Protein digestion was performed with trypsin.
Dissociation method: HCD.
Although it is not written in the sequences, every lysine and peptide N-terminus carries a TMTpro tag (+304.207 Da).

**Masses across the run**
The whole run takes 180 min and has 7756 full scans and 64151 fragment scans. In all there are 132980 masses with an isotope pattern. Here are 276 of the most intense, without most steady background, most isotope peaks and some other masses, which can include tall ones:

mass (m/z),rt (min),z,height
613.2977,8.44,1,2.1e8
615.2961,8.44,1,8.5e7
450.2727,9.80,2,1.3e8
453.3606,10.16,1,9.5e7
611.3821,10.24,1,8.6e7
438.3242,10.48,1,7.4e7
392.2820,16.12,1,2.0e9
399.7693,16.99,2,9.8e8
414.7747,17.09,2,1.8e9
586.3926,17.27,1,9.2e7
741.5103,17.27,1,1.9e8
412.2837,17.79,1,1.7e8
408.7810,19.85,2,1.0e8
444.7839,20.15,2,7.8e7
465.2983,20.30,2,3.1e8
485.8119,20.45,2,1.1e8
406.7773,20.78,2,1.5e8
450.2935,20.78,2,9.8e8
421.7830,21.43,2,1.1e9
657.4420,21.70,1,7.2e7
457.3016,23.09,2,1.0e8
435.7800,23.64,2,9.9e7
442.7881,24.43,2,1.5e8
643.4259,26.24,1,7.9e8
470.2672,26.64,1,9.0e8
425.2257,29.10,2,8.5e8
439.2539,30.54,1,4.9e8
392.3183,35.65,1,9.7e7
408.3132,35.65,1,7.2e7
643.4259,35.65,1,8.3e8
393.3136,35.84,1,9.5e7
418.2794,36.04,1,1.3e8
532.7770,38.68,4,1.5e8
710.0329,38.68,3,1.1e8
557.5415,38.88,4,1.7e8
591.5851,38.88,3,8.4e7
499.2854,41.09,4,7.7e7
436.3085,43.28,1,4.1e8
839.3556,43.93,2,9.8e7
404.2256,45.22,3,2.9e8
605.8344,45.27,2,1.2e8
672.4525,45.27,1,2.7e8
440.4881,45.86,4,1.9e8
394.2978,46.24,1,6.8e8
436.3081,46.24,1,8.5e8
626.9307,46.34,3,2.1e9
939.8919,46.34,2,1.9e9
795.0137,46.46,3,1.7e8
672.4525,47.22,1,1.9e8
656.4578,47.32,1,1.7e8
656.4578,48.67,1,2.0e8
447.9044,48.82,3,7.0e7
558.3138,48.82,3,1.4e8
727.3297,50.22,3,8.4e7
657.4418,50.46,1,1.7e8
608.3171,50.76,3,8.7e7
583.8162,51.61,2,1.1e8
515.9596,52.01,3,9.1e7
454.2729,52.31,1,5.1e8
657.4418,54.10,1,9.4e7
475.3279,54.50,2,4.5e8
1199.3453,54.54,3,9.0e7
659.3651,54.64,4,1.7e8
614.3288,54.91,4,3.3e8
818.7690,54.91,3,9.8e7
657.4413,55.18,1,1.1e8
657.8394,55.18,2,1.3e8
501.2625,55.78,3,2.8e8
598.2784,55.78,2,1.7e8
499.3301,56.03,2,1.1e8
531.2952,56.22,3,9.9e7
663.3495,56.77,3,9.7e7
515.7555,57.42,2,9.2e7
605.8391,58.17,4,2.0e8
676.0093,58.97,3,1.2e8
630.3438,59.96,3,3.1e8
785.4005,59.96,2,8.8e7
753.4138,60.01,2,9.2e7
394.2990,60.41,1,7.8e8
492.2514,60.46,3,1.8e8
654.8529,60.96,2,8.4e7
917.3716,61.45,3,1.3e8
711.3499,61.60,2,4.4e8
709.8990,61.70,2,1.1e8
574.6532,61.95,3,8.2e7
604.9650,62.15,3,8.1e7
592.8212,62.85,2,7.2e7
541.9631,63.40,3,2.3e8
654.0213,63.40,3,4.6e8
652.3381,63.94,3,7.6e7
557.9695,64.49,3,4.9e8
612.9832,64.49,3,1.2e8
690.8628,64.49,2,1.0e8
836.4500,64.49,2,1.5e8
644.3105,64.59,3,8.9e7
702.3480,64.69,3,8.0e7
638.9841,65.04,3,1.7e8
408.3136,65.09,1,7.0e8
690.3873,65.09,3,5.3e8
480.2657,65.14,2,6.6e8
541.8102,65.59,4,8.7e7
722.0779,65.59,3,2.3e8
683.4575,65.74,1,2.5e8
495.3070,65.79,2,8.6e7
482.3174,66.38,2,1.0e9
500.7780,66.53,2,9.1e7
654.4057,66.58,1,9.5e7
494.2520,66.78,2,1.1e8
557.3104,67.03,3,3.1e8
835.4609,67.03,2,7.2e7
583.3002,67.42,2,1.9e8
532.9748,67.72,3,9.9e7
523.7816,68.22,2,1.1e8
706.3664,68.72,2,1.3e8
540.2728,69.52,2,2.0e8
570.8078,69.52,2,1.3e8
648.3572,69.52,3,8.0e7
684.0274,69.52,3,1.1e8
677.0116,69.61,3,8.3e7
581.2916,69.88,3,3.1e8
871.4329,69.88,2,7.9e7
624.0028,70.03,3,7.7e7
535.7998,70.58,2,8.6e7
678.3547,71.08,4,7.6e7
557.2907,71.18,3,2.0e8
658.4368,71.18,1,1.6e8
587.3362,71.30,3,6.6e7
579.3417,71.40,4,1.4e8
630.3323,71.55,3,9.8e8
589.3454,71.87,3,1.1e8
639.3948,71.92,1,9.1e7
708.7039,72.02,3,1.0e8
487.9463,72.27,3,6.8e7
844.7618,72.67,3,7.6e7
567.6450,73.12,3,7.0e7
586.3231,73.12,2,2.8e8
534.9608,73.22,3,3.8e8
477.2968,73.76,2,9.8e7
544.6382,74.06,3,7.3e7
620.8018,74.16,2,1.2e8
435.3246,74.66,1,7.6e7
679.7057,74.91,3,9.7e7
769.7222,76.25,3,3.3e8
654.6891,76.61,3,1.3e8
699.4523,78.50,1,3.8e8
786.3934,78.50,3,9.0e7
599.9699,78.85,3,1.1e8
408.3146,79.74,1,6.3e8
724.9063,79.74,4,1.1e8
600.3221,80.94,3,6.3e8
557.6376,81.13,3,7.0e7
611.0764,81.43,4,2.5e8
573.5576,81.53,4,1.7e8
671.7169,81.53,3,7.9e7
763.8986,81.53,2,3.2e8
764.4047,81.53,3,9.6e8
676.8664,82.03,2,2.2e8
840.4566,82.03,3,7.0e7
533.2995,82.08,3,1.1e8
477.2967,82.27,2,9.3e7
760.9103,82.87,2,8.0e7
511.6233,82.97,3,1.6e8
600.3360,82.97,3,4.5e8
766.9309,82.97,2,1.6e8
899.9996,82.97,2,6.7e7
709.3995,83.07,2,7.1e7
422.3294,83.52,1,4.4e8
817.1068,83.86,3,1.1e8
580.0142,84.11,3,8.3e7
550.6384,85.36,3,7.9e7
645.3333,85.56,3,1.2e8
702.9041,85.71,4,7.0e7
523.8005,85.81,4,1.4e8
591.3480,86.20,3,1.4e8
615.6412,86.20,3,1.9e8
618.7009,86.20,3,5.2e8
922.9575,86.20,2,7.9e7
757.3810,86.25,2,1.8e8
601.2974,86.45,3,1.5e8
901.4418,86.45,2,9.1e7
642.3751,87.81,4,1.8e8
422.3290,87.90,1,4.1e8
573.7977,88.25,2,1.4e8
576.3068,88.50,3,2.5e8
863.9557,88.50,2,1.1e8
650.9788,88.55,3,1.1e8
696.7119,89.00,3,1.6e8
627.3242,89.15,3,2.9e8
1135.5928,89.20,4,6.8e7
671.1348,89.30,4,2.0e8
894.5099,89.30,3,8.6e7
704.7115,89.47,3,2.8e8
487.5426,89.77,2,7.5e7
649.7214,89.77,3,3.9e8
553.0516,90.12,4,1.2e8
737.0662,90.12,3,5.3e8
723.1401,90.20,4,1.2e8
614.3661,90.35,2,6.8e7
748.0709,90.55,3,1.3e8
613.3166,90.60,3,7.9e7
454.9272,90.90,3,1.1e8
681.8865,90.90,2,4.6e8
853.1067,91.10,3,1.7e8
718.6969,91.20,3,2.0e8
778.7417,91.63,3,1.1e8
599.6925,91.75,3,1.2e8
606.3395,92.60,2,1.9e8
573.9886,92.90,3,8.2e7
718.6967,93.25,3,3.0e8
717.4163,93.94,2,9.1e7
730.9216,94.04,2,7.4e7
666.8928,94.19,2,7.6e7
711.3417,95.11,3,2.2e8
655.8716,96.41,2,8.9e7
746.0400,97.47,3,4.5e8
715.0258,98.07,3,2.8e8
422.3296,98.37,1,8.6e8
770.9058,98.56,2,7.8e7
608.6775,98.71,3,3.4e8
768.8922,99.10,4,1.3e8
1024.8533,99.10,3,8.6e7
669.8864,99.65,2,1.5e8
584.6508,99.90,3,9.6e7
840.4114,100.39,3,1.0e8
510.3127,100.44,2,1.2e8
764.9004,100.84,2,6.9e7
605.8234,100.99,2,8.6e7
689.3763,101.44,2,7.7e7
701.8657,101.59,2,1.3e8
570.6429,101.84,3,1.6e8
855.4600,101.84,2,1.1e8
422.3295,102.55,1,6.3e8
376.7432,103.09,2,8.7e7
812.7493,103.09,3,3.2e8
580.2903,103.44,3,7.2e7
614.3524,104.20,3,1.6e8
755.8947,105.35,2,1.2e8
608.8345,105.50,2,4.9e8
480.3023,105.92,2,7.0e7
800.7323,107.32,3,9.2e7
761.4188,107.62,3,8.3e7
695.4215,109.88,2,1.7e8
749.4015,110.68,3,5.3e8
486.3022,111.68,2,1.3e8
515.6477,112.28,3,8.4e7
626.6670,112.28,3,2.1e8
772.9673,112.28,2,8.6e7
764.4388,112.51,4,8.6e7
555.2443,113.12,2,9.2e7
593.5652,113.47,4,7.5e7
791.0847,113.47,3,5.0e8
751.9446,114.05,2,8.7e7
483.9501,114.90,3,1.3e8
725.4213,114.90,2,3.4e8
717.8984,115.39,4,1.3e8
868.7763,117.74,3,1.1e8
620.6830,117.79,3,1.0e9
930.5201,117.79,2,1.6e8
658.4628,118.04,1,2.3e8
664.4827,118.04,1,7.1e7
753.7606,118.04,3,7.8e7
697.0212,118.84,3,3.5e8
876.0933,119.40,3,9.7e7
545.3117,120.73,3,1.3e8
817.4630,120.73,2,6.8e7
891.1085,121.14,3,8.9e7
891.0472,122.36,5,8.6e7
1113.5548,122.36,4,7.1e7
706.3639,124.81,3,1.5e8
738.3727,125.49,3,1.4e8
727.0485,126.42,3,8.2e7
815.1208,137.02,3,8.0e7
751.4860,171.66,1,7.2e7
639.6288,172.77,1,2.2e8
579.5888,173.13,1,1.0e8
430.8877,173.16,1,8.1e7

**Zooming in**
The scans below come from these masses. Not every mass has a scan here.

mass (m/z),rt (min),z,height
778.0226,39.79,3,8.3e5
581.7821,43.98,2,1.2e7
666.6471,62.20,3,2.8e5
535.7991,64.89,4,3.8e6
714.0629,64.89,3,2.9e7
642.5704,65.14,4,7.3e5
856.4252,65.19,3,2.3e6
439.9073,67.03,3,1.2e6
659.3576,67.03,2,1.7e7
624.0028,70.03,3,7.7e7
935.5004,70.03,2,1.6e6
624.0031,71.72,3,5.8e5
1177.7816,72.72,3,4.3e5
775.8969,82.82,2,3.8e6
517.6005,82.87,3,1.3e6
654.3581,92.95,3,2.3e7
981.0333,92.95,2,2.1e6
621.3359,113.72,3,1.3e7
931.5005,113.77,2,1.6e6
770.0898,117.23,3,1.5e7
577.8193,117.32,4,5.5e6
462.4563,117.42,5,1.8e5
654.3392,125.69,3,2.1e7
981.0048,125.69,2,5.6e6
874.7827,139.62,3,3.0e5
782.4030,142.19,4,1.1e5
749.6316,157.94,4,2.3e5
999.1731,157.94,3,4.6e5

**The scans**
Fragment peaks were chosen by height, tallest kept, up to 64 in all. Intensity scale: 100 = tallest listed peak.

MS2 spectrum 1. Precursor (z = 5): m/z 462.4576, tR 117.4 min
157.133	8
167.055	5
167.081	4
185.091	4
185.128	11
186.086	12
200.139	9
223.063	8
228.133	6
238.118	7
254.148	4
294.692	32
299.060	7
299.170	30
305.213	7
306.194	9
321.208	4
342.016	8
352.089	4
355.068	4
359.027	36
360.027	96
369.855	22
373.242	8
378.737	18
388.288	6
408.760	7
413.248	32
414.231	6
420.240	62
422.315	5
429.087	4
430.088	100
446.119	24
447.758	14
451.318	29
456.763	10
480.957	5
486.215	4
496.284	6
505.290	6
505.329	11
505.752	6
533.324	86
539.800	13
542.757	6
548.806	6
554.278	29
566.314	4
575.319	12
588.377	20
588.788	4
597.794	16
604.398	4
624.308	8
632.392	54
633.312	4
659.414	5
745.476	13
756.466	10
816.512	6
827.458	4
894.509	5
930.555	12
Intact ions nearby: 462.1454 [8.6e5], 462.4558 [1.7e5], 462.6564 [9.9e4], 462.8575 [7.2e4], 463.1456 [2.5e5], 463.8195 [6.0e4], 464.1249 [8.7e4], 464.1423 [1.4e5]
Top candidate: DLVLANLASPSS(ph)PAHK
Reliability: 98%
Ions assigned:
- 157.133: internal LA-CO
- 167.081: internal SP-H2O
- 185.091: internal SP
- 185.128: internal LA
- 186.086: internal AN
- 200.139: internal NL-CO
- 228.133: internal NL
- 294.692: y2++
- 299.170: internal LAN
- 305.213: cleaved tag
- 352.089: internal PSS(ph)
- 369.855: y7+++
- 378.737: y4++
- 413.248: y5-H3PO4++
- 420.240: b1
- 451.318: y1
- 456.763: y6-H3PO4++
- 505.290: y7-H3PO4++
- 505.329: a2
- 505.752: y6++
- 533.324: b2
- 548.806: y8-H3PO4++
- 554.278: y7++
- 588.377: y2
- 588.788: y8-H2O++
- 597.794: y8++
- 604.398: a3
- 624.308: y9-H2O++
- 632.392: b3
- 633.312: y9++
- 659.414: y3
- 745.476: b4
- 756.466: y4
- 816.512: b5
- 930.555: b6

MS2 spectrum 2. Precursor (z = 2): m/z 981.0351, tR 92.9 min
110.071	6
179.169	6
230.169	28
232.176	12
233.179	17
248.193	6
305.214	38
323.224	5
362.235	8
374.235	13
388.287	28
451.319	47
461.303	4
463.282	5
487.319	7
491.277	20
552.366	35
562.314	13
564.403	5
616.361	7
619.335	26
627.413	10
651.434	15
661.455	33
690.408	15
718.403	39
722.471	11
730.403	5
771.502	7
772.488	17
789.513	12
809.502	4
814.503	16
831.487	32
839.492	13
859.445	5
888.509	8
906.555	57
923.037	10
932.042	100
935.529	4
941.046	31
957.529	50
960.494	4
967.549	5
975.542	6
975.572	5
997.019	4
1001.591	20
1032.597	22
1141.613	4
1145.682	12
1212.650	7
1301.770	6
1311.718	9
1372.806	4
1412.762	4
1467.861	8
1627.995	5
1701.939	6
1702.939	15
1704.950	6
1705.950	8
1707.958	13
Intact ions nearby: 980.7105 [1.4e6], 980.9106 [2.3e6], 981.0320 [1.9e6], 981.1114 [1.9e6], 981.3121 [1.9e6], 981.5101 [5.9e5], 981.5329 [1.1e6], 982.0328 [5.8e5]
Top candidate: GEAGVLGS(ph)PSAVTK
Reliability: 98%
Ions assigned:
- 305.214: cleaved tag
- 362.235: b1
- 451.319: y1
- 463.282: a2
- 491.277: b2
- 552.366: y2
- 562.314: b3
- 619.335: b4
- 651.434: y3
- 690.408: a5
- 718.403: b5
- 722.471: y4
- 809.502: y5
- 831.487: b6
- 888.509: b7
- 906.555: y6
- 932.042: precursor-H3PO4++
- 957.529: b8-H3PO4
- 975.572: y7-H3PO4
- 1032.597: y8-H3PO4
- 1141.613: b10-H3PO4
- 1145.682: y9-H3PO4
- 1212.650: b11-H3PO4
- 1301.770: y11-H3PO4
- 1311.718: b12-H3PO4
- 1372.806: y12-H3PO4
- 1412.762: b13-H3PO4

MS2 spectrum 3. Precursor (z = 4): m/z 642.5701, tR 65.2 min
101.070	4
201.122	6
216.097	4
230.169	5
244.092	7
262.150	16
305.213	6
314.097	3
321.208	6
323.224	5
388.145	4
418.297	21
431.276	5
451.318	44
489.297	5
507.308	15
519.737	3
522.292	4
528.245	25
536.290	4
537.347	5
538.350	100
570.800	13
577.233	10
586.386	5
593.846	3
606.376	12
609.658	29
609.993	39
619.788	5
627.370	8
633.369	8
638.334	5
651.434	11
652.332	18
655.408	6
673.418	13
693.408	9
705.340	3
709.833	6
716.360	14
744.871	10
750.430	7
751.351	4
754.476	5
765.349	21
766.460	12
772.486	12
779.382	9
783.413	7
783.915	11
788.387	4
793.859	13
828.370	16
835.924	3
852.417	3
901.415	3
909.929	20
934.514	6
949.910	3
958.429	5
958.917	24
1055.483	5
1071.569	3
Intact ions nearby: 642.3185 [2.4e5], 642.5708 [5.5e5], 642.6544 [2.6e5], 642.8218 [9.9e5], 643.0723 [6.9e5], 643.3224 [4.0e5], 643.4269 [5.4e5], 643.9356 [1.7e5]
Top candidate: TTVSGPSHS(ph)YQGSQDLSK
Reliability: 99%
Ions assigned:
- 101.070: imm. Q
- 201.122: internal TV
- 216.097: internal SQ
- 244.092: internal QD
- 305.213: cleaved tag
- 388.145: internal GSQD
- 451.318: y1
- 489.297: b2-H2O
- 507.308: b2
- 536.290: b8++
- 538.350: y2
- 570.800: b9-H3PO4++
- 606.376: b3
- 619.788: b9++
- 651.434: y3
- 652.332: b10-H3PO4++
- 693.408: b4
- 716.360: b11-H3PO4++
- 744.871: b12-H3PO4++
- 750.430: b5
- 765.349: b11++
- 766.460: y4
- 788.387: b13-H3PO4++
- 793.859: b12++
- 828.370: b13-H2O++
- 852.417: b14-H3PO4++
- 909.929: b15-H3PO4++
- 934.514: b7
- 949.910: b15-H2O++
- 958.917: b15++
- 1071.569: b8

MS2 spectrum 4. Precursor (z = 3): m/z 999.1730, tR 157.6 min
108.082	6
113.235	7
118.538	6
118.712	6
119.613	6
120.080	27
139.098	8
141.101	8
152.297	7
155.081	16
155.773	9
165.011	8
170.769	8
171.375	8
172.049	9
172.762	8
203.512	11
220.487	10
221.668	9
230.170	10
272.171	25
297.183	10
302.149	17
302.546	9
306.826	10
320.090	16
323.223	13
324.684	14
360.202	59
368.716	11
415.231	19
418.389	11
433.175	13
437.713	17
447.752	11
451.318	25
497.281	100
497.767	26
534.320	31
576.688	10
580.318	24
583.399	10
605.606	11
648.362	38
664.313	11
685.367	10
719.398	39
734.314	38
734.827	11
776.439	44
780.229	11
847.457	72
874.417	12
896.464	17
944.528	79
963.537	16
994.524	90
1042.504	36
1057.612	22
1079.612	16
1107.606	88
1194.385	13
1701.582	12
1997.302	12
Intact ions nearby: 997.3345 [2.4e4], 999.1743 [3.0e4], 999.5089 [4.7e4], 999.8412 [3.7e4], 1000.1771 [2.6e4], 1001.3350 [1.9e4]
Top candidate: TGANAQFLPGFLM(ox)GDLPAPVT(ph)PQPR
Reliability: 99%
Ions assigned:
- 120.080: imm. F
- 155.081: internal PG
- 272.171: y2
- 302.149: internal PGF
- 320.090: internal M(ox)GD
- 415.231: internal FLPG
- 433.175: internal LM(ox)GD
- 437.713: y7++
- 497.281: y4
- 534.320: b3
- 580.318: y5-H3PO4
- 648.362: b4
- 719.398: b5
- 776.439: y7-H3PO4
- 847.457: b6
- 874.417: y7
- 944.528: y9-H3PO4
- 994.524: b7
- 1042.504: y9
- 1057.612: y10-H3PO4
- 1079.612: a8
- 1107.606: b8

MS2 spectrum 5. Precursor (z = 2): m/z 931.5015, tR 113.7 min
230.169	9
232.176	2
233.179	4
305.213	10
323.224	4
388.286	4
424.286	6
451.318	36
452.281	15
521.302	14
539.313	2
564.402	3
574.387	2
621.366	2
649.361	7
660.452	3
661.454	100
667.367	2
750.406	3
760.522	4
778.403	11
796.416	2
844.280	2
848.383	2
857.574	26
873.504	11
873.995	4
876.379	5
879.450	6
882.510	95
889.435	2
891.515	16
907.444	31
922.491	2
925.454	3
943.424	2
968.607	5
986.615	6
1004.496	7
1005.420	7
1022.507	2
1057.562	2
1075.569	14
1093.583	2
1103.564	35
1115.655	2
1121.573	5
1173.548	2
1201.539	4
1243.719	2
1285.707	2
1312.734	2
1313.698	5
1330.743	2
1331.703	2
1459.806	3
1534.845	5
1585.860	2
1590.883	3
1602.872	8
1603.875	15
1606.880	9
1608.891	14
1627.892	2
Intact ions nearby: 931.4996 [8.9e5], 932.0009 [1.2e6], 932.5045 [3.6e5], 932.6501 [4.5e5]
Top candidate: FS(ph)QEEPVPLK
Reliability: 98%
Ions assigned:
- 305.213: cleaved tag
- 424.286: a1
- 451.318: y1
- 452.281: b1
- 521.302: b2-H3PO4
- 564.402: y2
- 649.361: b3-H3PO4
- 661.454: y3
- 760.522: y4
- 778.403: b4-H3PO4
- 848.383: a4
- 857.574: y5
- 876.379: b4
- 882.510: precursor-H3PO4++
- 907.444: b5-H3PO4
- 922.491: precursor-H2O++
- 968.607: y6-H2O
- 986.615: y6
- 1004.496: b6-H3PO4
- 1005.420: b5
- 1103.564: b7-H3PO4
- 1115.655: y7
- 1173.548: a7
- 1201.539: b7
- 1243.719: y8
- 1312.734: y9-H3PO4
- 1313.698: b9-H3PO4

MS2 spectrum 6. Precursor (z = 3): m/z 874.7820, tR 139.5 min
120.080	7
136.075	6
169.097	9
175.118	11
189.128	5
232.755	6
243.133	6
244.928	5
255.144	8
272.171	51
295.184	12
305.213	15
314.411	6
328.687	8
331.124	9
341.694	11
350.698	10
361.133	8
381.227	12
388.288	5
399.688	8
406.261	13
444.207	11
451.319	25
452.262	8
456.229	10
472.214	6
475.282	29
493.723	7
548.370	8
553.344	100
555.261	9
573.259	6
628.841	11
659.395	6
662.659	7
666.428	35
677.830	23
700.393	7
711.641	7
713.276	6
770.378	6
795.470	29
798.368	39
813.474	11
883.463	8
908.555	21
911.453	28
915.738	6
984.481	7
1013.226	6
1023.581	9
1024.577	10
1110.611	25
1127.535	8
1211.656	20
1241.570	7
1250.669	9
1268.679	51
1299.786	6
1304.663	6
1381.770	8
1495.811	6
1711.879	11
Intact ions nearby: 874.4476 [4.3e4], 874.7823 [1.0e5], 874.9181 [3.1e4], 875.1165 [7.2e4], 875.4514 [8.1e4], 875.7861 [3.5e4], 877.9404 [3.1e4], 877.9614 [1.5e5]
Top candidate: TS(ph)PQLSENLGTSDLELPAIPR
Reliability: 99%
Ions assigned:
- 169.097: internal PA
- 175.118: y1
- 243.133: internal LE
- 255.144: y2-NH3
- 272.171: y2
- 305.213: cleaved tag
- 331.124: internal SEN
- 361.133: internal GTSD
- 406.261: b1
- 444.207: internal LSEN
- 475.282: b2-H3PO4
- 553.344: y5
- 573.259: b2
- 666.428: y6
- 700.393: b4-H3PO4
- 770.378: a4
- 795.470: y7
- 798.368: b4
- 813.474: b5-H3PO4
- 883.463: a5
- 908.555: y8
- 911.453: b5
- 1023.581: y9
- 1024.577: y9 13C
- 1110.611: y10
- 1127.535: b7
- 1211.656: y11
- 1241.570: b8
- 1250.669: y12-H2O
- 1268.679: y12
- 1381.770: y13
- 1495.811: y14
- 1711.879: y16

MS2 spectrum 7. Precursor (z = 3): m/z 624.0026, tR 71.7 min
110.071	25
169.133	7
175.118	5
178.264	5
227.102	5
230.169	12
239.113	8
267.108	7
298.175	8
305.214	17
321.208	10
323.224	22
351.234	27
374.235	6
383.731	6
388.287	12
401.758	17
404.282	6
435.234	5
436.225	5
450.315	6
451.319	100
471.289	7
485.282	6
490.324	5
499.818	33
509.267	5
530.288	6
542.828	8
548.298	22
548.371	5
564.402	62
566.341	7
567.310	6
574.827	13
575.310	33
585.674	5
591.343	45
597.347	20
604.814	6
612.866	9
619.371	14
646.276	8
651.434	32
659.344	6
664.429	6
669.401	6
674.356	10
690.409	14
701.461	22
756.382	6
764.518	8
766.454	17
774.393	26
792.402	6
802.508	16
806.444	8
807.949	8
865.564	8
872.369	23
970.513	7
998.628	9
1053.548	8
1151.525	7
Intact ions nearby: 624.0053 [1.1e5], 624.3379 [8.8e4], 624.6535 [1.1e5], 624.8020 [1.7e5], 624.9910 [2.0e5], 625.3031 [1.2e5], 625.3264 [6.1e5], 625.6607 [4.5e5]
Top candidate: S(ph)SSPEPVTHLK
Reliability: 55%
Could also be: SSS(ph)PEPVTHLK [35%]; SS(ph)SPEPVTHLK [10%]
The site of the modification is ambiguous.
Ions assigned (top candidate):
- 110.071: imm. H
- 227.102: internal PE
- 239.113: internal TH
- 298.175: internal PVT
- 305.214: cleaved tag
- 351.234: y3++
- 401.758: y4++
- 435.234: internal PVTH
- 451.319: y1
- 499.818: y6++
- 548.298: b3-H3PO4
- 564.402: y2
- 591.343: precursor-H3PO4+++
- 604.814: b9-H3PO4++
- 612.866: y8++
- 646.276: b3
- 701.461: y3
- 774.393: b5-H3PO4
- 802.508: y4
- 872.369: b5
- 970.513: b7-H3PO4
- 998.628: y6
- 1151.525: b8-H2O

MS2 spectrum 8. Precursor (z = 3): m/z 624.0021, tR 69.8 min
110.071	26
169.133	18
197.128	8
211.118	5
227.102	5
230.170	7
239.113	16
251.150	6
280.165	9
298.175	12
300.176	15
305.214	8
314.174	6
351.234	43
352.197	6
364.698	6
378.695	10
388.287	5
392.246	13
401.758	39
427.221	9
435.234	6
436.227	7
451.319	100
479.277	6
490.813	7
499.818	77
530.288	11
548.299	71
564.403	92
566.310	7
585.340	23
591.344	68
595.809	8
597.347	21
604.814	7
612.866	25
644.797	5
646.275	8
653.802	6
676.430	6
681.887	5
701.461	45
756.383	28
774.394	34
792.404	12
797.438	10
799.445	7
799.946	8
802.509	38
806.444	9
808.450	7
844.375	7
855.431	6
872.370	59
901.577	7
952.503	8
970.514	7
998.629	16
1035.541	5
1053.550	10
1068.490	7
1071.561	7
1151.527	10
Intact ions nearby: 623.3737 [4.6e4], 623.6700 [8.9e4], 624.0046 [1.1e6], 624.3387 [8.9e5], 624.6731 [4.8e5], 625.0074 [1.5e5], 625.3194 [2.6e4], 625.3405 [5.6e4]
Top candidate: SSS(ph)PEPVTHLK
Reliability: 98%
Ions assigned:
- 110.071: imm. H
- 169.133: internal PV-CO
- 197.128: internal PV
- 211.118: internal TH-CO
- 227.102: internal PE
- 239.113: internal TH
- 251.150: internal HL
- 280.165: internal PVT-H2O
- 298.175: internal PVT
- 305.214: cleaved tag
- 351.234: y3++
- 352.197: internal THL
- 392.246: b1
- 401.758: y4++
- 435.234: internal PVTH
- 451.319: y1
- 479.277: b2
- 490.813: y6-H2O++
- 499.818: y6++
- 548.299: b3-H3PO4
- 564.403: y2
- 591.344: precursor-H3PO4+++
- 604.814: b9-H3PO4++
- 612.866: y8++
- 644.797: b9-H2O++
- 646.275: b3
- 653.802: b9++
- 701.461: y3
- 774.394: b5-H3PO4
- 802.509: y4
- 844.375: a5
- 872.370: b5
- 901.577: y5
- 970.514: b7-H3PO4
- 998.629: y6
- 1068.490: b7
- 1071.561: b8-H3PO4
- 1151.527: b8-H2O

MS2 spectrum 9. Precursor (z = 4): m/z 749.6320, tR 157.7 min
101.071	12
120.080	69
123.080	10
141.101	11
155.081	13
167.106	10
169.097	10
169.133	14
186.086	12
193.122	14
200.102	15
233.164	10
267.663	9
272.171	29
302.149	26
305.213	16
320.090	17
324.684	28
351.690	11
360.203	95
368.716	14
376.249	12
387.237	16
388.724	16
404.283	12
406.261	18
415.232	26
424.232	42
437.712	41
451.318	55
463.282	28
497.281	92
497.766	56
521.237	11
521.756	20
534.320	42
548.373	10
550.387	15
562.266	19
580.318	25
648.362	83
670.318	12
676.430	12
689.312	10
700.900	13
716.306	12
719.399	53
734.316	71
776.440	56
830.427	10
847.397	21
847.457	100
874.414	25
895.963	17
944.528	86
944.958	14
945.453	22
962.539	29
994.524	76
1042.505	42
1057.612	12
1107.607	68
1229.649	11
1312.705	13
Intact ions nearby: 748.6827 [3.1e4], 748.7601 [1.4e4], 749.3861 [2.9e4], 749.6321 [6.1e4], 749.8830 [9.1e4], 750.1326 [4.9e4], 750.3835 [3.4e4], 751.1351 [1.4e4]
Same neutral mass as scan 4, in a different charge state and at about the same time. Recurring here: that scan's b6, b7, b8, y2, y4, y7, y7++ and y9.
Top candidate: TGANAQFLPGFLM(ox)GDLPAPVT(ph)PQPR
Reliability: 98%
Ions assigned:
- 101.071: imm. Q
- 120.080: imm. F
- 141.101: internal PA-CO
- 155.081: internal PG
- 169.097: internal PA
- 186.086: internal AN
- 200.102: internal AQ
- 272.171: y2
- 302.149: internal PGF
- 305.213: cleaved tag
- 320.090: internal M(ox)GD
- 388.724: y7-H3PO4++
- 406.261: b1
- 415.232: internal FLPG
- 437.712: y7++
- 463.282: b2
- 497.281: y4
- 521.756: y9++
- 534.320: b3
- 562.266: internal PGFLM(ox)
- 580.318: y5-H3PO4
- 648.362: b4
- 719.399: b5
- 776.440: y7-H3PO4
- 830.427: b6-NH3
- 847.457: b6
- 874.414: y7
- 895.963: y17-H3PO4++
- 944.528: y9-H3PO4
- 944.958: y17++
- 945.453: y8
- 994.524: b7
- 1042.505: y9
- 1057.612: y10-H3PO4
- 1107.607: b8
- 1229.649: y12-H3PO4

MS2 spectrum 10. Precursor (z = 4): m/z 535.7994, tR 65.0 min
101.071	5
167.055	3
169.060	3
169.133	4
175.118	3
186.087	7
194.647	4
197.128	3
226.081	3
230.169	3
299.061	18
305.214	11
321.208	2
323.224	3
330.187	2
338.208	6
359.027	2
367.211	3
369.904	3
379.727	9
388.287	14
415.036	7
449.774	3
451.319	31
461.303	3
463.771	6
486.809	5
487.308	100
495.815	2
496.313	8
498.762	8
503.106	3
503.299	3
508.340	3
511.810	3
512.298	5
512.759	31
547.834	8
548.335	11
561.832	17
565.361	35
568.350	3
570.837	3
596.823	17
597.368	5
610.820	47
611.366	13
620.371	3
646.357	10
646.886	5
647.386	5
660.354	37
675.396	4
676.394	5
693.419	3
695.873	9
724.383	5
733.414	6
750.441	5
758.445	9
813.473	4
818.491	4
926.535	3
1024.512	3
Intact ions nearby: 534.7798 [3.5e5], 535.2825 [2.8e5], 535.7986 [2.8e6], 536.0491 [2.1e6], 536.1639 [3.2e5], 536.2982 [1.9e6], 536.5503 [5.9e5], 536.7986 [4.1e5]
Top candidate: REVS(ph)PAPVVAGQNK
Reliability: 98%
Ions assigned:
- 101.071: imm. Q
- 169.133: internal PV-CO
- 186.087: internal GQ
- 197.128: internal PV
- 305.214: cleaved tag
- 367.211: y4-NH3++
- 379.727: b4-H3PO4++
- 451.319: y1
- 463.771: b6-H3PO4++
- 512.298: b7-H3PO4++
- 512.759: b6++
- 548.335: y2-NH3
- 561.832: b8-H3PO4++
- 565.361: y2
- 610.820: b8++
- 611.366: b9-H3PO4++
- 646.886: b10-H3PO4++
- 647.386: b10-H3PO4++ 13C
- 660.354: b9++
- 675.396: b11-H3PO4++
- 676.394: y3-NH3
- 693.419: y3
- 695.873: b10++
- 724.383: b11++
- 733.414: y4-NH3
- 750.441: y4
- 758.445: b4-H3PO4
- 926.535: b6-H3PO4
- 1024.512: b6

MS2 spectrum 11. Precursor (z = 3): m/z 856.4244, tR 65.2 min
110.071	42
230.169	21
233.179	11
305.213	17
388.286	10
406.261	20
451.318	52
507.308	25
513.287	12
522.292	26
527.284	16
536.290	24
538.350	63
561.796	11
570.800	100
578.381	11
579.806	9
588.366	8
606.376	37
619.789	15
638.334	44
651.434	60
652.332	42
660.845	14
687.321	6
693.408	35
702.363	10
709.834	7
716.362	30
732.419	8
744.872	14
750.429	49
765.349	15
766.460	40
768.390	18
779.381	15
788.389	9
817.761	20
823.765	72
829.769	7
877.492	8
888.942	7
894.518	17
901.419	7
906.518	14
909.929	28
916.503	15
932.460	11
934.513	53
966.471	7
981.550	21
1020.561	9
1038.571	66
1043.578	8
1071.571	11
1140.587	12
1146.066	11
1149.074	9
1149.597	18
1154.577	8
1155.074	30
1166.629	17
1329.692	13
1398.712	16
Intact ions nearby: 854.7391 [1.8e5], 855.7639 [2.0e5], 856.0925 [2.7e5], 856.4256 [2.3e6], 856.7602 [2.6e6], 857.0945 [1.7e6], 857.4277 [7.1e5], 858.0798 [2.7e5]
The same neutral mass as scan 3, at another charge and at about the same time. Recurring here: scan 3's b8, b8++, b9++, b11++, y1, y2, y3 and y4.
Top candidate: TTVSGPSHS(ph)YQGSQDLSK
Reliability: 99%
Ions assigned:
- 110.071: imm. H
- 305.213: cleaved tag
- 406.261: b1
- 451.318: y1
- 507.308: b2
- 527.284: b8-H2O++
- 536.290: b8++
- 538.350: y2
- 570.800: b9-H3PO4++
- 578.381: a3
- 588.366: b3-H2O
- 606.376: b3
- 619.789: b9++
- 651.434: y3
- 652.332: b10-H3PO4++
- 693.408: b4
- 716.362: b11-H3PO4++
- 732.419: b5-H2O
- 744.872: b12-H3PO4++
- 750.429: b5
- 765.349: b11++
- 766.460: y4
- 768.390: y11-H3PO4++
- 788.389: b13-H3PO4++
- 823.765: precursor-H3PO4+++
- 877.492: y5-NH3
- 888.942: y14-H3PO4++
- 894.518: y5
- 906.518: a7
- 909.929: b15-H3PO4++
- 916.503: b7-H2O
- 932.460: y15-H3PO4++
- 934.513: b7
- 966.471: b16-H3PO4++
- 981.550: y6
- 1020.561: y7-H2O
- 1038.571: y7
- 1043.578: a8
- 1071.571: b8
- 1140.587: b9-H3PO4
- 1149.597: y8-NH3
- 1166.629: y8
- 1329.692: y9
- 1398.712: y10-H3PO4

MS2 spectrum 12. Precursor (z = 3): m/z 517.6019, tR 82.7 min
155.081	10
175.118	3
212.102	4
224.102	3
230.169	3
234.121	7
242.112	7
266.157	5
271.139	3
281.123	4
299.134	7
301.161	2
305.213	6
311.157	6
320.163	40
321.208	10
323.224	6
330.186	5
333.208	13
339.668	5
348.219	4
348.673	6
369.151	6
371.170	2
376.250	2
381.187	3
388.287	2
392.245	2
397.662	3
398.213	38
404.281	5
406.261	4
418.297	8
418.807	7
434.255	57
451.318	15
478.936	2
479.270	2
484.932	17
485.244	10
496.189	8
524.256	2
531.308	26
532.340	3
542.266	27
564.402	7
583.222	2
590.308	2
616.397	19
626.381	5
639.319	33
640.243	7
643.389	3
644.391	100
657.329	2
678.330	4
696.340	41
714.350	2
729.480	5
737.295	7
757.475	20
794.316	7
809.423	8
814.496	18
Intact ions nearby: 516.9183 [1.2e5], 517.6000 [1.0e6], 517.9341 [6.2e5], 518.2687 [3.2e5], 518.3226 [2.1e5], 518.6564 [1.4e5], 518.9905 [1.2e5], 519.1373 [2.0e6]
Top candidate: EPLLGPGSPGS(ph)R
Reliability: 95%
Ions assigned:
- 155.081: internal GP
- 175.118: y1
- 212.102: internal GPG
- 224.102: internal PGS-H2O
- 242.112: internal PGS
- 299.134: internal GPGS
- 301.161: y3-H3PO4
- 305.213: cleaved tag
- 320.163: y7-H3PO4++
- 348.673: y8-H3PO4++
- 369.151: y7++
- 397.662: y8++
- 398.213: y4-H3PO4
- 406.261: a1
- 434.255: b1
- 485.244: y5-H3PO4
- 496.189: y4
- 531.308: b2
- 542.266: y6-H3PO4
- 583.222: y5
- 616.397: a3
- 626.381: b3-H2O
- 639.319: y7-H3PO4
- 640.243: y6
- 644.391: b3
- 696.340: y8-H3PO4
- 729.480: a4
- 737.295: y7
- 757.475: b4
- 794.316: y8
- 809.423: y9-H3PO4
- 814.496: b5

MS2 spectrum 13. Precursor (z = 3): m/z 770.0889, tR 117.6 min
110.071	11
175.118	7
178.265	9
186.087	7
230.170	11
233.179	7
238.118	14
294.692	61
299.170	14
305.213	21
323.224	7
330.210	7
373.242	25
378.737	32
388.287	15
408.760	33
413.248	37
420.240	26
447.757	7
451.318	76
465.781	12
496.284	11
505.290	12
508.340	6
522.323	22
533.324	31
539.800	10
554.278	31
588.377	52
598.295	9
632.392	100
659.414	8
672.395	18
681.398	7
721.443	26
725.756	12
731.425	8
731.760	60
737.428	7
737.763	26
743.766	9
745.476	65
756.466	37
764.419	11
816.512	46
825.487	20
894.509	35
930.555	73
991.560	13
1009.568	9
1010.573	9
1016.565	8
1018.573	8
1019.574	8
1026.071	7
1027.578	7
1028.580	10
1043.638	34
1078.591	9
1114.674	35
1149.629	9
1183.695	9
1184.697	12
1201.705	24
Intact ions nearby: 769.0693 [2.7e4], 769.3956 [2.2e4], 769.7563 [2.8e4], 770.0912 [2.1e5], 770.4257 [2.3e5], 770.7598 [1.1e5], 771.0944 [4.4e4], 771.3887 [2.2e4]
Same neutral mass as scan 1, at another charge and at about the same time. Shared peaks include that scan's b6, y1, y2, y2++, y3, y4, y4++ and y7++.
Top candidate: DLVLANLASPSS(ph)PAHK
Reliability: 95%
Ions assigned:
- 110.071: imm. H
- 186.087: internal AN
- 294.692: y2++
- 299.170: internal LAN
- 305.213: cleaved tag
- 330.210: y3++
- 378.737: y4++
- 413.248: y5-H3PO4++
- 420.240: b1
- 451.318: y1
- 505.290: y7-H3PO4++
- 533.324: b2
- 554.278: y7++
- 588.377: y2
- 632.392: b3
- 659.414: y3
- 737.428: precursor-H3PO4+++
- 745.476: b4
- 756.466: y4
- 764.419: precursor-NH3+++
- 816.512: b5
- 825.487: y5-H3PO4
- 930.555: b6
- 1009.568: y7-H3PO4
- 1010.573: y7-H3PO4 13C
- 1043.638: b7
- 1114.674: b8
- 1183.695: b9-H2O
- 1184.697: b9-H2O 13C
- 1201.705: b9

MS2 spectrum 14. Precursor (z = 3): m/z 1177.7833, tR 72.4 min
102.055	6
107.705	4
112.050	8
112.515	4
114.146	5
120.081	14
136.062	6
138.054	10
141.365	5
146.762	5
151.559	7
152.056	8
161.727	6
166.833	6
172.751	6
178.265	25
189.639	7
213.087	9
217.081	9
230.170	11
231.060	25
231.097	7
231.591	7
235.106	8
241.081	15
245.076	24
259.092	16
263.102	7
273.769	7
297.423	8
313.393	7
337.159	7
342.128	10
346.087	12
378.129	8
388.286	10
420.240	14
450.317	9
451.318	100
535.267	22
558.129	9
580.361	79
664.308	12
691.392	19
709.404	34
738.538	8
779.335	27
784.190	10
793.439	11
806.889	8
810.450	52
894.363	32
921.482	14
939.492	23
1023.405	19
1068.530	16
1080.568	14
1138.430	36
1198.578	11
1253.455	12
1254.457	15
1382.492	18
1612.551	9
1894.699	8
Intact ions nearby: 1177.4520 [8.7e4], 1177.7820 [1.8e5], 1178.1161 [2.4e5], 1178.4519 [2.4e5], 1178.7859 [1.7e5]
Top candidate: DDEDDEDDEDDDDDDFDEEETEEK
Reliability: 99%
Ions assigned:
- 102.055: imm. E
- 120.081: imm. F
- 213.087: internal ET-H2O
- 217.081: internal DE-CO
- 231.060: internal DD
- 231.097: internal ET
- 235.106: internal DF-CO
- 241.081: internal EE-H2O
- 245.076: internal DE
- 259.092: internal EE
- 263.102: internal DF
- 346.087: internal DDD
- 378.129: internal DDF
- 420.240: b1
- 451.318: y1
- 535.267: b2
- 580.361: y2
- 664.308: b3
- 691.392: y3-H2O
- 709.404: y3
- 779.335: b4
- 810.450: y4
- 894.363: b5
- 921.482: y5-H2O
- 939.492: y5
- 1023.405: b6
- 1068.530: y6
- 1138.430: b7
- 1253.455: b8
- 1254.457: b8 13C
- 1382.492: b9
- 1612.551: b11

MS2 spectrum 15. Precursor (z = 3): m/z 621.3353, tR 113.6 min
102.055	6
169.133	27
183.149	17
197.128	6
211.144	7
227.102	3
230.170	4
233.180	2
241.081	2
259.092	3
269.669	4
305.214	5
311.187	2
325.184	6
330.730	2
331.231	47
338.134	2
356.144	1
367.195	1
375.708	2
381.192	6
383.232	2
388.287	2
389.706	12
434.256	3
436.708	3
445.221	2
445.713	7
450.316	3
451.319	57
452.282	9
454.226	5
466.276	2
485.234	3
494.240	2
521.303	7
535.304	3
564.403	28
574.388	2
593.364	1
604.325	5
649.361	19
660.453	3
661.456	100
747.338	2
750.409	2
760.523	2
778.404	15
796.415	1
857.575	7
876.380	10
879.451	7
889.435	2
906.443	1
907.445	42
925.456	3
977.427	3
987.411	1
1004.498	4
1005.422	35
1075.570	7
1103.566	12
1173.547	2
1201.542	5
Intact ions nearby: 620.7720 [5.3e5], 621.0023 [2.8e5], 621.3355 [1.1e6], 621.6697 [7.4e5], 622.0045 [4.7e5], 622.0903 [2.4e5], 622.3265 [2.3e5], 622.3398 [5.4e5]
The same neutral mass as scan 5, at another charge and at about the same time. The peaks in common include that scan's b4, b5, b7, y1, y2, y3, y4 and y5.
Top candidate: FS(ph)QEEPVPLK
Reliability: 98%
Ions assigned:
- 102.055: imm. E
- 169.133: internal PV-CO
- 183.149: internal PL-CO
- 197.128: internal PV
- 211.144: internal PL
- 227.102: internal EP
- 241.081: internal EE-H2O
- 259.092: internal EE
- 305.214: cleaved tag
- 331.231: y3++
- 338.134: internal EEP-H2O
- 356.144: internal EEP
- 451.319: y1
- 452.282: b1
- 521.303: b2-H3PO4
- 564.403: y2
- 649.361: b3-H3PO4
- 661.456: y3
- 747.338: b3
- 760.523: y4
- 778.404: b4-H3PO4
- 857.575: y5
- 876.380: b4
- 907.445: b5-H3PO4
- 977.427: a5
- 987.411: b5-H2O
- 1004.498: b6-H3PO4
- 1005.422: b5
- 1103.566: b7-H3PO4
- 1173.547: a7
- 1201.542: b7

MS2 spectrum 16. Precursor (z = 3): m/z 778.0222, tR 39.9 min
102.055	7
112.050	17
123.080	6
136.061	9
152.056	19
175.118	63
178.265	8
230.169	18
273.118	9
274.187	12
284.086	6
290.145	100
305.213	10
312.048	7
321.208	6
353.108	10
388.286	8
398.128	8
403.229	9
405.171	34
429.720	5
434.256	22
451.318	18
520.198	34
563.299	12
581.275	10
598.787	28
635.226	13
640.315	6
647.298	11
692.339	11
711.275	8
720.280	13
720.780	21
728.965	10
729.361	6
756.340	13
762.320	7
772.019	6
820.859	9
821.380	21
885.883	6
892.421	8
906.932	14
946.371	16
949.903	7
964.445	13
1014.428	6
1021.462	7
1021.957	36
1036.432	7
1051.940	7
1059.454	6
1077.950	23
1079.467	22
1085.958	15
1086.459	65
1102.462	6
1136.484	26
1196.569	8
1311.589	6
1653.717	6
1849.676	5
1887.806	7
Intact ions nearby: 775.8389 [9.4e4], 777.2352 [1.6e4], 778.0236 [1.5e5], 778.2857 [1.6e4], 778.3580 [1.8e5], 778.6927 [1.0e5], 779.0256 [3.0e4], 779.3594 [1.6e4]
Top candidate: EEEEAEDKEDDDDR
Reliability: 99%
Ions assigned:
- 102.055: imm. E
- 175.118: y1
- 273.118: y2-NH3
- 290.145: y2
- 305.213: cleaved tag
- 405.171: y3
- 434.256: b1
- 520.198: y4
- 563.299: b2
- 598.787: y7++
- 635.226: y5
- 647.298: y8-H2O++
- 692.339: b3
- 756.340: y10++
- 772.019: precursor-H2O+++
- 820.859: y11++
- 821.380: b4
- 892.421: b5
- 906.932: b10++
- 949.903: y13++
- 964.445: b11++
- 1021.462: b6
- 1021.957: b12++
- 1079.467: b13++
- 1136.484: b7
- 1196.569: y7
- 1311.589: y8

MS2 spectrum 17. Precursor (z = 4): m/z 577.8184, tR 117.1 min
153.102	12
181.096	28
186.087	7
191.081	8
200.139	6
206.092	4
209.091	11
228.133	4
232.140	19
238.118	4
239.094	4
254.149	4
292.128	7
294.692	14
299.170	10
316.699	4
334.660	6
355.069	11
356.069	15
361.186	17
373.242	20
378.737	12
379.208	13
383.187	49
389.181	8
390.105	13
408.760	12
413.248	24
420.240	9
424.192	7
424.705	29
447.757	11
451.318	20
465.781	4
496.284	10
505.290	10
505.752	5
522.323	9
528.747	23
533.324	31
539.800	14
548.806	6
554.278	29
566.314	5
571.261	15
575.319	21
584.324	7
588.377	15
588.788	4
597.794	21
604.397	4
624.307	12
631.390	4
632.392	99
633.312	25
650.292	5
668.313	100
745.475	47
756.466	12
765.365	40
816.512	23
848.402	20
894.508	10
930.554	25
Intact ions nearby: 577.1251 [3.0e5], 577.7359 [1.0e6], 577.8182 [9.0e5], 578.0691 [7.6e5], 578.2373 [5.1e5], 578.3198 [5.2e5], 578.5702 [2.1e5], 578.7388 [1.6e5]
The same neutral mass as scan 13, at another charge and at about the same time. The peaks in common include scan 13's b5, b6, y1, y2, y2++, y4, y4++ and y7++.
Top candidate: DLVLANLASPSS(ph)PAHK
Reliability: 95%
Ions assigned:
- 186.087: internal AN
- 200.139: internal NL-CO
- 228.133: internal NL
- 294.692: y2++
- 299.170: internal LAN
- 378.737: y4++
- 413.248: y5-H3PO4++
- 420.240: b1
- 451.318: y1
- 505.290: y7-H3PO4++
- 505.752: y6++
- 533.324: b2
- 548.806: y8-H3PO4++
- 554.278: y7++
- 584.324: y9-H3PO4++
- 588.377: y2
- 588.788: y8-H2O++
- 597.794: y8++
- 604.397: a3
- 624.307: y9-H2O++
- 632.392: b3
- 633.312: y9++
- 745.475: b4
- 756.466: y4
- 816.512: b5
- 930.554: b6

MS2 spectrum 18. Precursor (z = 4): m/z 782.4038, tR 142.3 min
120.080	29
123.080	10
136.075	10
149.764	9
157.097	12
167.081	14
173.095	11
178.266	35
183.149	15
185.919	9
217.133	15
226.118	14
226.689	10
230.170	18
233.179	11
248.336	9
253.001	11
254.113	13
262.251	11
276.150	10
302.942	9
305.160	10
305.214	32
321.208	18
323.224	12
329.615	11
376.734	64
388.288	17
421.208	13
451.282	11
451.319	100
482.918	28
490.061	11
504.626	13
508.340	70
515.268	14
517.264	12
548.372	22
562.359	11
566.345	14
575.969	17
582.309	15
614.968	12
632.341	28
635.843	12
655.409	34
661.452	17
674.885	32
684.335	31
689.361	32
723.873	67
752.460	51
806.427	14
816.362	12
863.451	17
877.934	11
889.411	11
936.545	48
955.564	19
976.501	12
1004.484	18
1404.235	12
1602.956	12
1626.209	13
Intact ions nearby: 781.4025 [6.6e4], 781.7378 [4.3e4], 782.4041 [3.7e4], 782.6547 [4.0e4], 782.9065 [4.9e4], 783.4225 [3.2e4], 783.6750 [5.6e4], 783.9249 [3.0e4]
Top candidate: TRPGAVS(ph)PLNS(ph)PLSTTFPSPFGK
Reliability: 95%
Ions assigned:
- 120.080: imm. F
- 226.118: internal PGA
- 305.214: cleaved tag
- 321.208: b3-H2O++
- 376.734: y4++
- 451.319: y1
- 508.340: y2
- 562.359: b2
- 632.341: b9++
- 655.409: y3
- 689.361: b10++
- 723.873: b11-H3PO4++
- 752.460: y4
- 877.934: b13++
- 936.545: y6
- 955.564: b7-H3PO4

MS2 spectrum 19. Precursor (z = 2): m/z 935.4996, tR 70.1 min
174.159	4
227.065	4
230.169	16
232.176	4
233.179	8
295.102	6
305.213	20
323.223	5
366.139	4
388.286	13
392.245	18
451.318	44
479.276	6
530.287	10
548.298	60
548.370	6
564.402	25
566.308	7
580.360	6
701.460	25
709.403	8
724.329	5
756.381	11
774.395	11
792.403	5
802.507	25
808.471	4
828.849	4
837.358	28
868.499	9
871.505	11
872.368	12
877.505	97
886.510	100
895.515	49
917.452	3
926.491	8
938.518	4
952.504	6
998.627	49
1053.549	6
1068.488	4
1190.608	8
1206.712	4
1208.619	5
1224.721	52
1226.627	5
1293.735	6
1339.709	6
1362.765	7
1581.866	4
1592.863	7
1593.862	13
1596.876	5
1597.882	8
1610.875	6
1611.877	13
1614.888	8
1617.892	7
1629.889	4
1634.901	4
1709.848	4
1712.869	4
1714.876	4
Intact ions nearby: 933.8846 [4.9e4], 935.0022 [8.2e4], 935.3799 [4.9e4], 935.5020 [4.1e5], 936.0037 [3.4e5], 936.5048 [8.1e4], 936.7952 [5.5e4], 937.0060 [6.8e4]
The same neutral mass as scan 8, at another charge and at about the same time. The peaks in common include that scan's b2, b5, b7, y1, y2, y3, y4 and y6.
Top candidate: SSS(ph)PEPVTHLK
Reliability: 98%
Ions assigned:
- 305.213: cleaved tag
- 392.245: b1
- 451.318: y1
- 479.276: b2
- 548.298: b3-H3PO4
- 564.402: y2
- 701.460: y3
- 774.395: b5-H3PO4
- 802.507: y4
- 872.368: b5
- 886.510: precursor-H3PO4++
- 926.491: precursor-H2O++
- 998.627: y6
- 1068.488: b7
- 1206.712: y8-H2O
- 1208.619: b9-H3PO4
- 1224.721: y8
- 1293.735: y9-H3PO4

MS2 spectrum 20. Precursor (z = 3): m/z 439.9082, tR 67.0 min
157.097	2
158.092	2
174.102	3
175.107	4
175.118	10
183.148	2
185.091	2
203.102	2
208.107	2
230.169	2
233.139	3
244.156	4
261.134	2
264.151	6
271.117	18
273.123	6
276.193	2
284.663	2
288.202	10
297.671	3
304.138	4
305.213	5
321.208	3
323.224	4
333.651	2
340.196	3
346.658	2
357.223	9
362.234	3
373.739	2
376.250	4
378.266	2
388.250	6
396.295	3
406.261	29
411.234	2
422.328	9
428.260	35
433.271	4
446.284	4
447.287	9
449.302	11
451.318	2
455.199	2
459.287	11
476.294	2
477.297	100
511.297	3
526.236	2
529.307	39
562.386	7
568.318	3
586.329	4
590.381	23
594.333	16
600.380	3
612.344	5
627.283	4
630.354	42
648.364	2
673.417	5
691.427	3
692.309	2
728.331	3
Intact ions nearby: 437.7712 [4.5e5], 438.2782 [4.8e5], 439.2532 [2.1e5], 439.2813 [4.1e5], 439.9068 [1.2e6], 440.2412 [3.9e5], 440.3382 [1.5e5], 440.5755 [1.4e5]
Top candidate: TAITTAS(ph)IR
Reliability: 99%
Ions assigned:
- 158.092: y1-NH3
- 175.107: internal TT-CO
- 175.118: y1
- 185.091: internal TT-H2O
- 203.102: internal TT
- 288.202: y2
- 305.213: cleaved tag
- 357.223: y3-H3PO4
- 378.266: a1
- 406.261: b1
- 428.260: y4-H3PO4
- 449.302: a2
- 455.199: y3
- 459.287: b2-H2O
- 477.297: b2
- 526.236: y4
- 529.307: y5-H3PO4
- 562.386: a3
- 590.381: b3
- 627.283: y5
- 630.354: y6-H3PO4
- 673.417: b4-H2O
- 691.427: b4
- 728.331: y6

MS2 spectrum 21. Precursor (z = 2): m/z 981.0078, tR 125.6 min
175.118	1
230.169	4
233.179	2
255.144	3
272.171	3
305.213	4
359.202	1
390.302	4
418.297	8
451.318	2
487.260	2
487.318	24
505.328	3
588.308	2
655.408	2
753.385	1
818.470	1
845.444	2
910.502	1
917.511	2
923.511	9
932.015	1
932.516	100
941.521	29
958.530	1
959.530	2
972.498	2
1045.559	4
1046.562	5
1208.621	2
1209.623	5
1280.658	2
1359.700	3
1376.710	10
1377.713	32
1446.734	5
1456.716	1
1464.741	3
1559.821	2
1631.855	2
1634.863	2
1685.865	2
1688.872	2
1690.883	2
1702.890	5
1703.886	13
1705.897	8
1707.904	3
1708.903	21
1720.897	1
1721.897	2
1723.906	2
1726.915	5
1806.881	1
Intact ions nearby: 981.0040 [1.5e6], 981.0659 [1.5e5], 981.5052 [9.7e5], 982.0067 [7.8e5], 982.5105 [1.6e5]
Top candidate: LS(ph)PAYSLGSLTGASPR
Reliability: 99%
Ions assigned:
- 175.118: y1
- 255.144: y2-NH3
- 272.171: y2
- 305.213: cleaved tag
- 359.202: y3
- 390.302: a1
- 418.297: b1
- 487.260: y5
- 487.318: b2-H3PO4
- 588.308: y6
- 655.408: b4-H3PO4
- 753.385: b4
- 818.470: b5-H3PO4
- 845.444: y9
- 932.015: precursor-H3PO4++
- 958.530: y10
- 972.498: precursor-NH3++
- 1045.559: y11
- 1046.562: y11 13C
- 1208.621: y12
- 1376.710: y14

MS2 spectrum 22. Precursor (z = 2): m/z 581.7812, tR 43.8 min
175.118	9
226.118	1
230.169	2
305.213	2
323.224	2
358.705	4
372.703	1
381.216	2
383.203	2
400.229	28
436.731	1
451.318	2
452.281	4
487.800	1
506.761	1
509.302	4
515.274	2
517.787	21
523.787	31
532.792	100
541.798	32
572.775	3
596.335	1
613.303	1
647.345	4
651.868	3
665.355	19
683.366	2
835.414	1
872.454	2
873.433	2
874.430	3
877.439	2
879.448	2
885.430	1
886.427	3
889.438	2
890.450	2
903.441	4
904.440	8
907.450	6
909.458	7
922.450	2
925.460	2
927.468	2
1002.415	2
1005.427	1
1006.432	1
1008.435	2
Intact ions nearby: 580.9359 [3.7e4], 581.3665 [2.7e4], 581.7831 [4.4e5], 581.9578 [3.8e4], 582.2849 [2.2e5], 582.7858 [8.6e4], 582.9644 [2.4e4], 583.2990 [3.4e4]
Top candidate: FGSS(ph)PQR
Reliability: 95%
Ions assigned:
- 175.118: y1
- 226.118: internal PQ
- 305.213: cleaved tag
- 383.203: y3-NH3
- 400.229: y3
- 452.281: b1
- 509.302: b2
- 532.792: precursor-H3PO4++
- 572.775: precursor-H2O++
- 596.335: b3
- 613.303: y6-H3PO4
- 665.355: b4-H3PO4

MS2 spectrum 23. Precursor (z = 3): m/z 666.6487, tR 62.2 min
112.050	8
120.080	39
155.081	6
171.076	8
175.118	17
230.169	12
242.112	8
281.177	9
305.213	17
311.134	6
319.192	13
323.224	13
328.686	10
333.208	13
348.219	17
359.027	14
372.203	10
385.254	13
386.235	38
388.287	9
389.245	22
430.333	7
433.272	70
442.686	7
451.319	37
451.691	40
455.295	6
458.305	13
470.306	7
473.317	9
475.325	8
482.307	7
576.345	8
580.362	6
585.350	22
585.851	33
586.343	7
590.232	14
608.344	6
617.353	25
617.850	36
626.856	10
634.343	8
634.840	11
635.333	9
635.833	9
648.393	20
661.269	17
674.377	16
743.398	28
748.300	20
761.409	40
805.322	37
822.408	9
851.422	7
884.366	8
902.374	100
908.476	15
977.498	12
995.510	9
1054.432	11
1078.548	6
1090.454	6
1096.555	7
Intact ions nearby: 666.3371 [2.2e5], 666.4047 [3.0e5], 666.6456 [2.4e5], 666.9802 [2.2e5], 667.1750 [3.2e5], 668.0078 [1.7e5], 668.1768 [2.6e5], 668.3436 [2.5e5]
Top candidate: QPSGSFSTPGSATY(ph)AR
Reliability: 99%
Ions assigned:
- 120.080: imm. F
- 155.081: internal PG
- 175.118: y1
- 242.112: internal PSG
- 305.213: cleaved tag
- 433.272: b1
- 442.686: y8-H2O++
- 451.691: y8++
- 590.232: y4
- 617.353: b3
- 661.269: y5
- 674.377: b4
- 743.398: b5-H2O
- 748.300: y6
- 761.409: b5
- 805.322: y7
- 884.366: y8-H2O
- 902.374: y8
- 908.476: b6
- 977.498: b7-H2O
- 995.510: b7
- 1078.548: b8-H2O
- 1090.454: y10
- 1096.555: b8

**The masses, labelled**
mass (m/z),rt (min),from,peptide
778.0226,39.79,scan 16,EEEEAEDKEDDDDR
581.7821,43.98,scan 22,FGSS(ph)PQR
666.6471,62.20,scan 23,QPSGSFSTPGSATY(ph)AR
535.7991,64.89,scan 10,REVS(ph)PAPVVAGQNK
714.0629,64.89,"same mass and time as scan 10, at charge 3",REVS(ph)PAPVVAGQNK
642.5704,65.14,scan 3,TTVSGPSHS(ph)YQGSQDLSK
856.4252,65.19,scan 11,TTVSGPSHS(ph)YQGSQDLSK
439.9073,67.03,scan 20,TAITTAS(ph)IR
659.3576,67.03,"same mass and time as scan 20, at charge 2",TAITTAS(ph)IR
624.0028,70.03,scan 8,SSS(ph)PEPVTHLK
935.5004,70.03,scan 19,SSS(ph)PEPVTHLK
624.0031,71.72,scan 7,S(ph)SSPEPVTHLK (site uncertain)
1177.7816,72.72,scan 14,DDEDDEDDEDDDDDDFDEEETEEK
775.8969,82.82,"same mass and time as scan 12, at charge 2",EPLLGPGSPGS(ph)R
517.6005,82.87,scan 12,EPLLGPGSPGS(ph)R
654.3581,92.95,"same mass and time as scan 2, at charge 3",GEAGVLGS(ph)PSAVTK
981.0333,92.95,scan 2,GEAGVLGS(ph)PSAVTK
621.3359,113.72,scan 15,FS(ph)QEEPVPLK
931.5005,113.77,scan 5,FS(ph)QEEPVPLK
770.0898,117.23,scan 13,DLVLANLASPSS(ph)PAHK
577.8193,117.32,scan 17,DLVLANLASPSS(ph)PAHK
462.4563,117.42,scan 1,DLVLANLASPSS(ph)PAHK
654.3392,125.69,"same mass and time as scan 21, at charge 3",LS(ph)PAYSLGSLTGASPR
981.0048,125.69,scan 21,LS(ph)PAYSLGSLTGASPR
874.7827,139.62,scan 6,TS(ph)PQLSENLGTSDLELPAIPR
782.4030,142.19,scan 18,TRPGAVS(ph)PLNS(ph)PLSTTFPSPFGK
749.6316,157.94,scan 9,TGANAQFLPGFLM(ox)GDLPAPVT(ph)PQPR
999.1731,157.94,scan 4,TGANAQFLPGFLM(ox)GDLPAPVT(ph)PQPR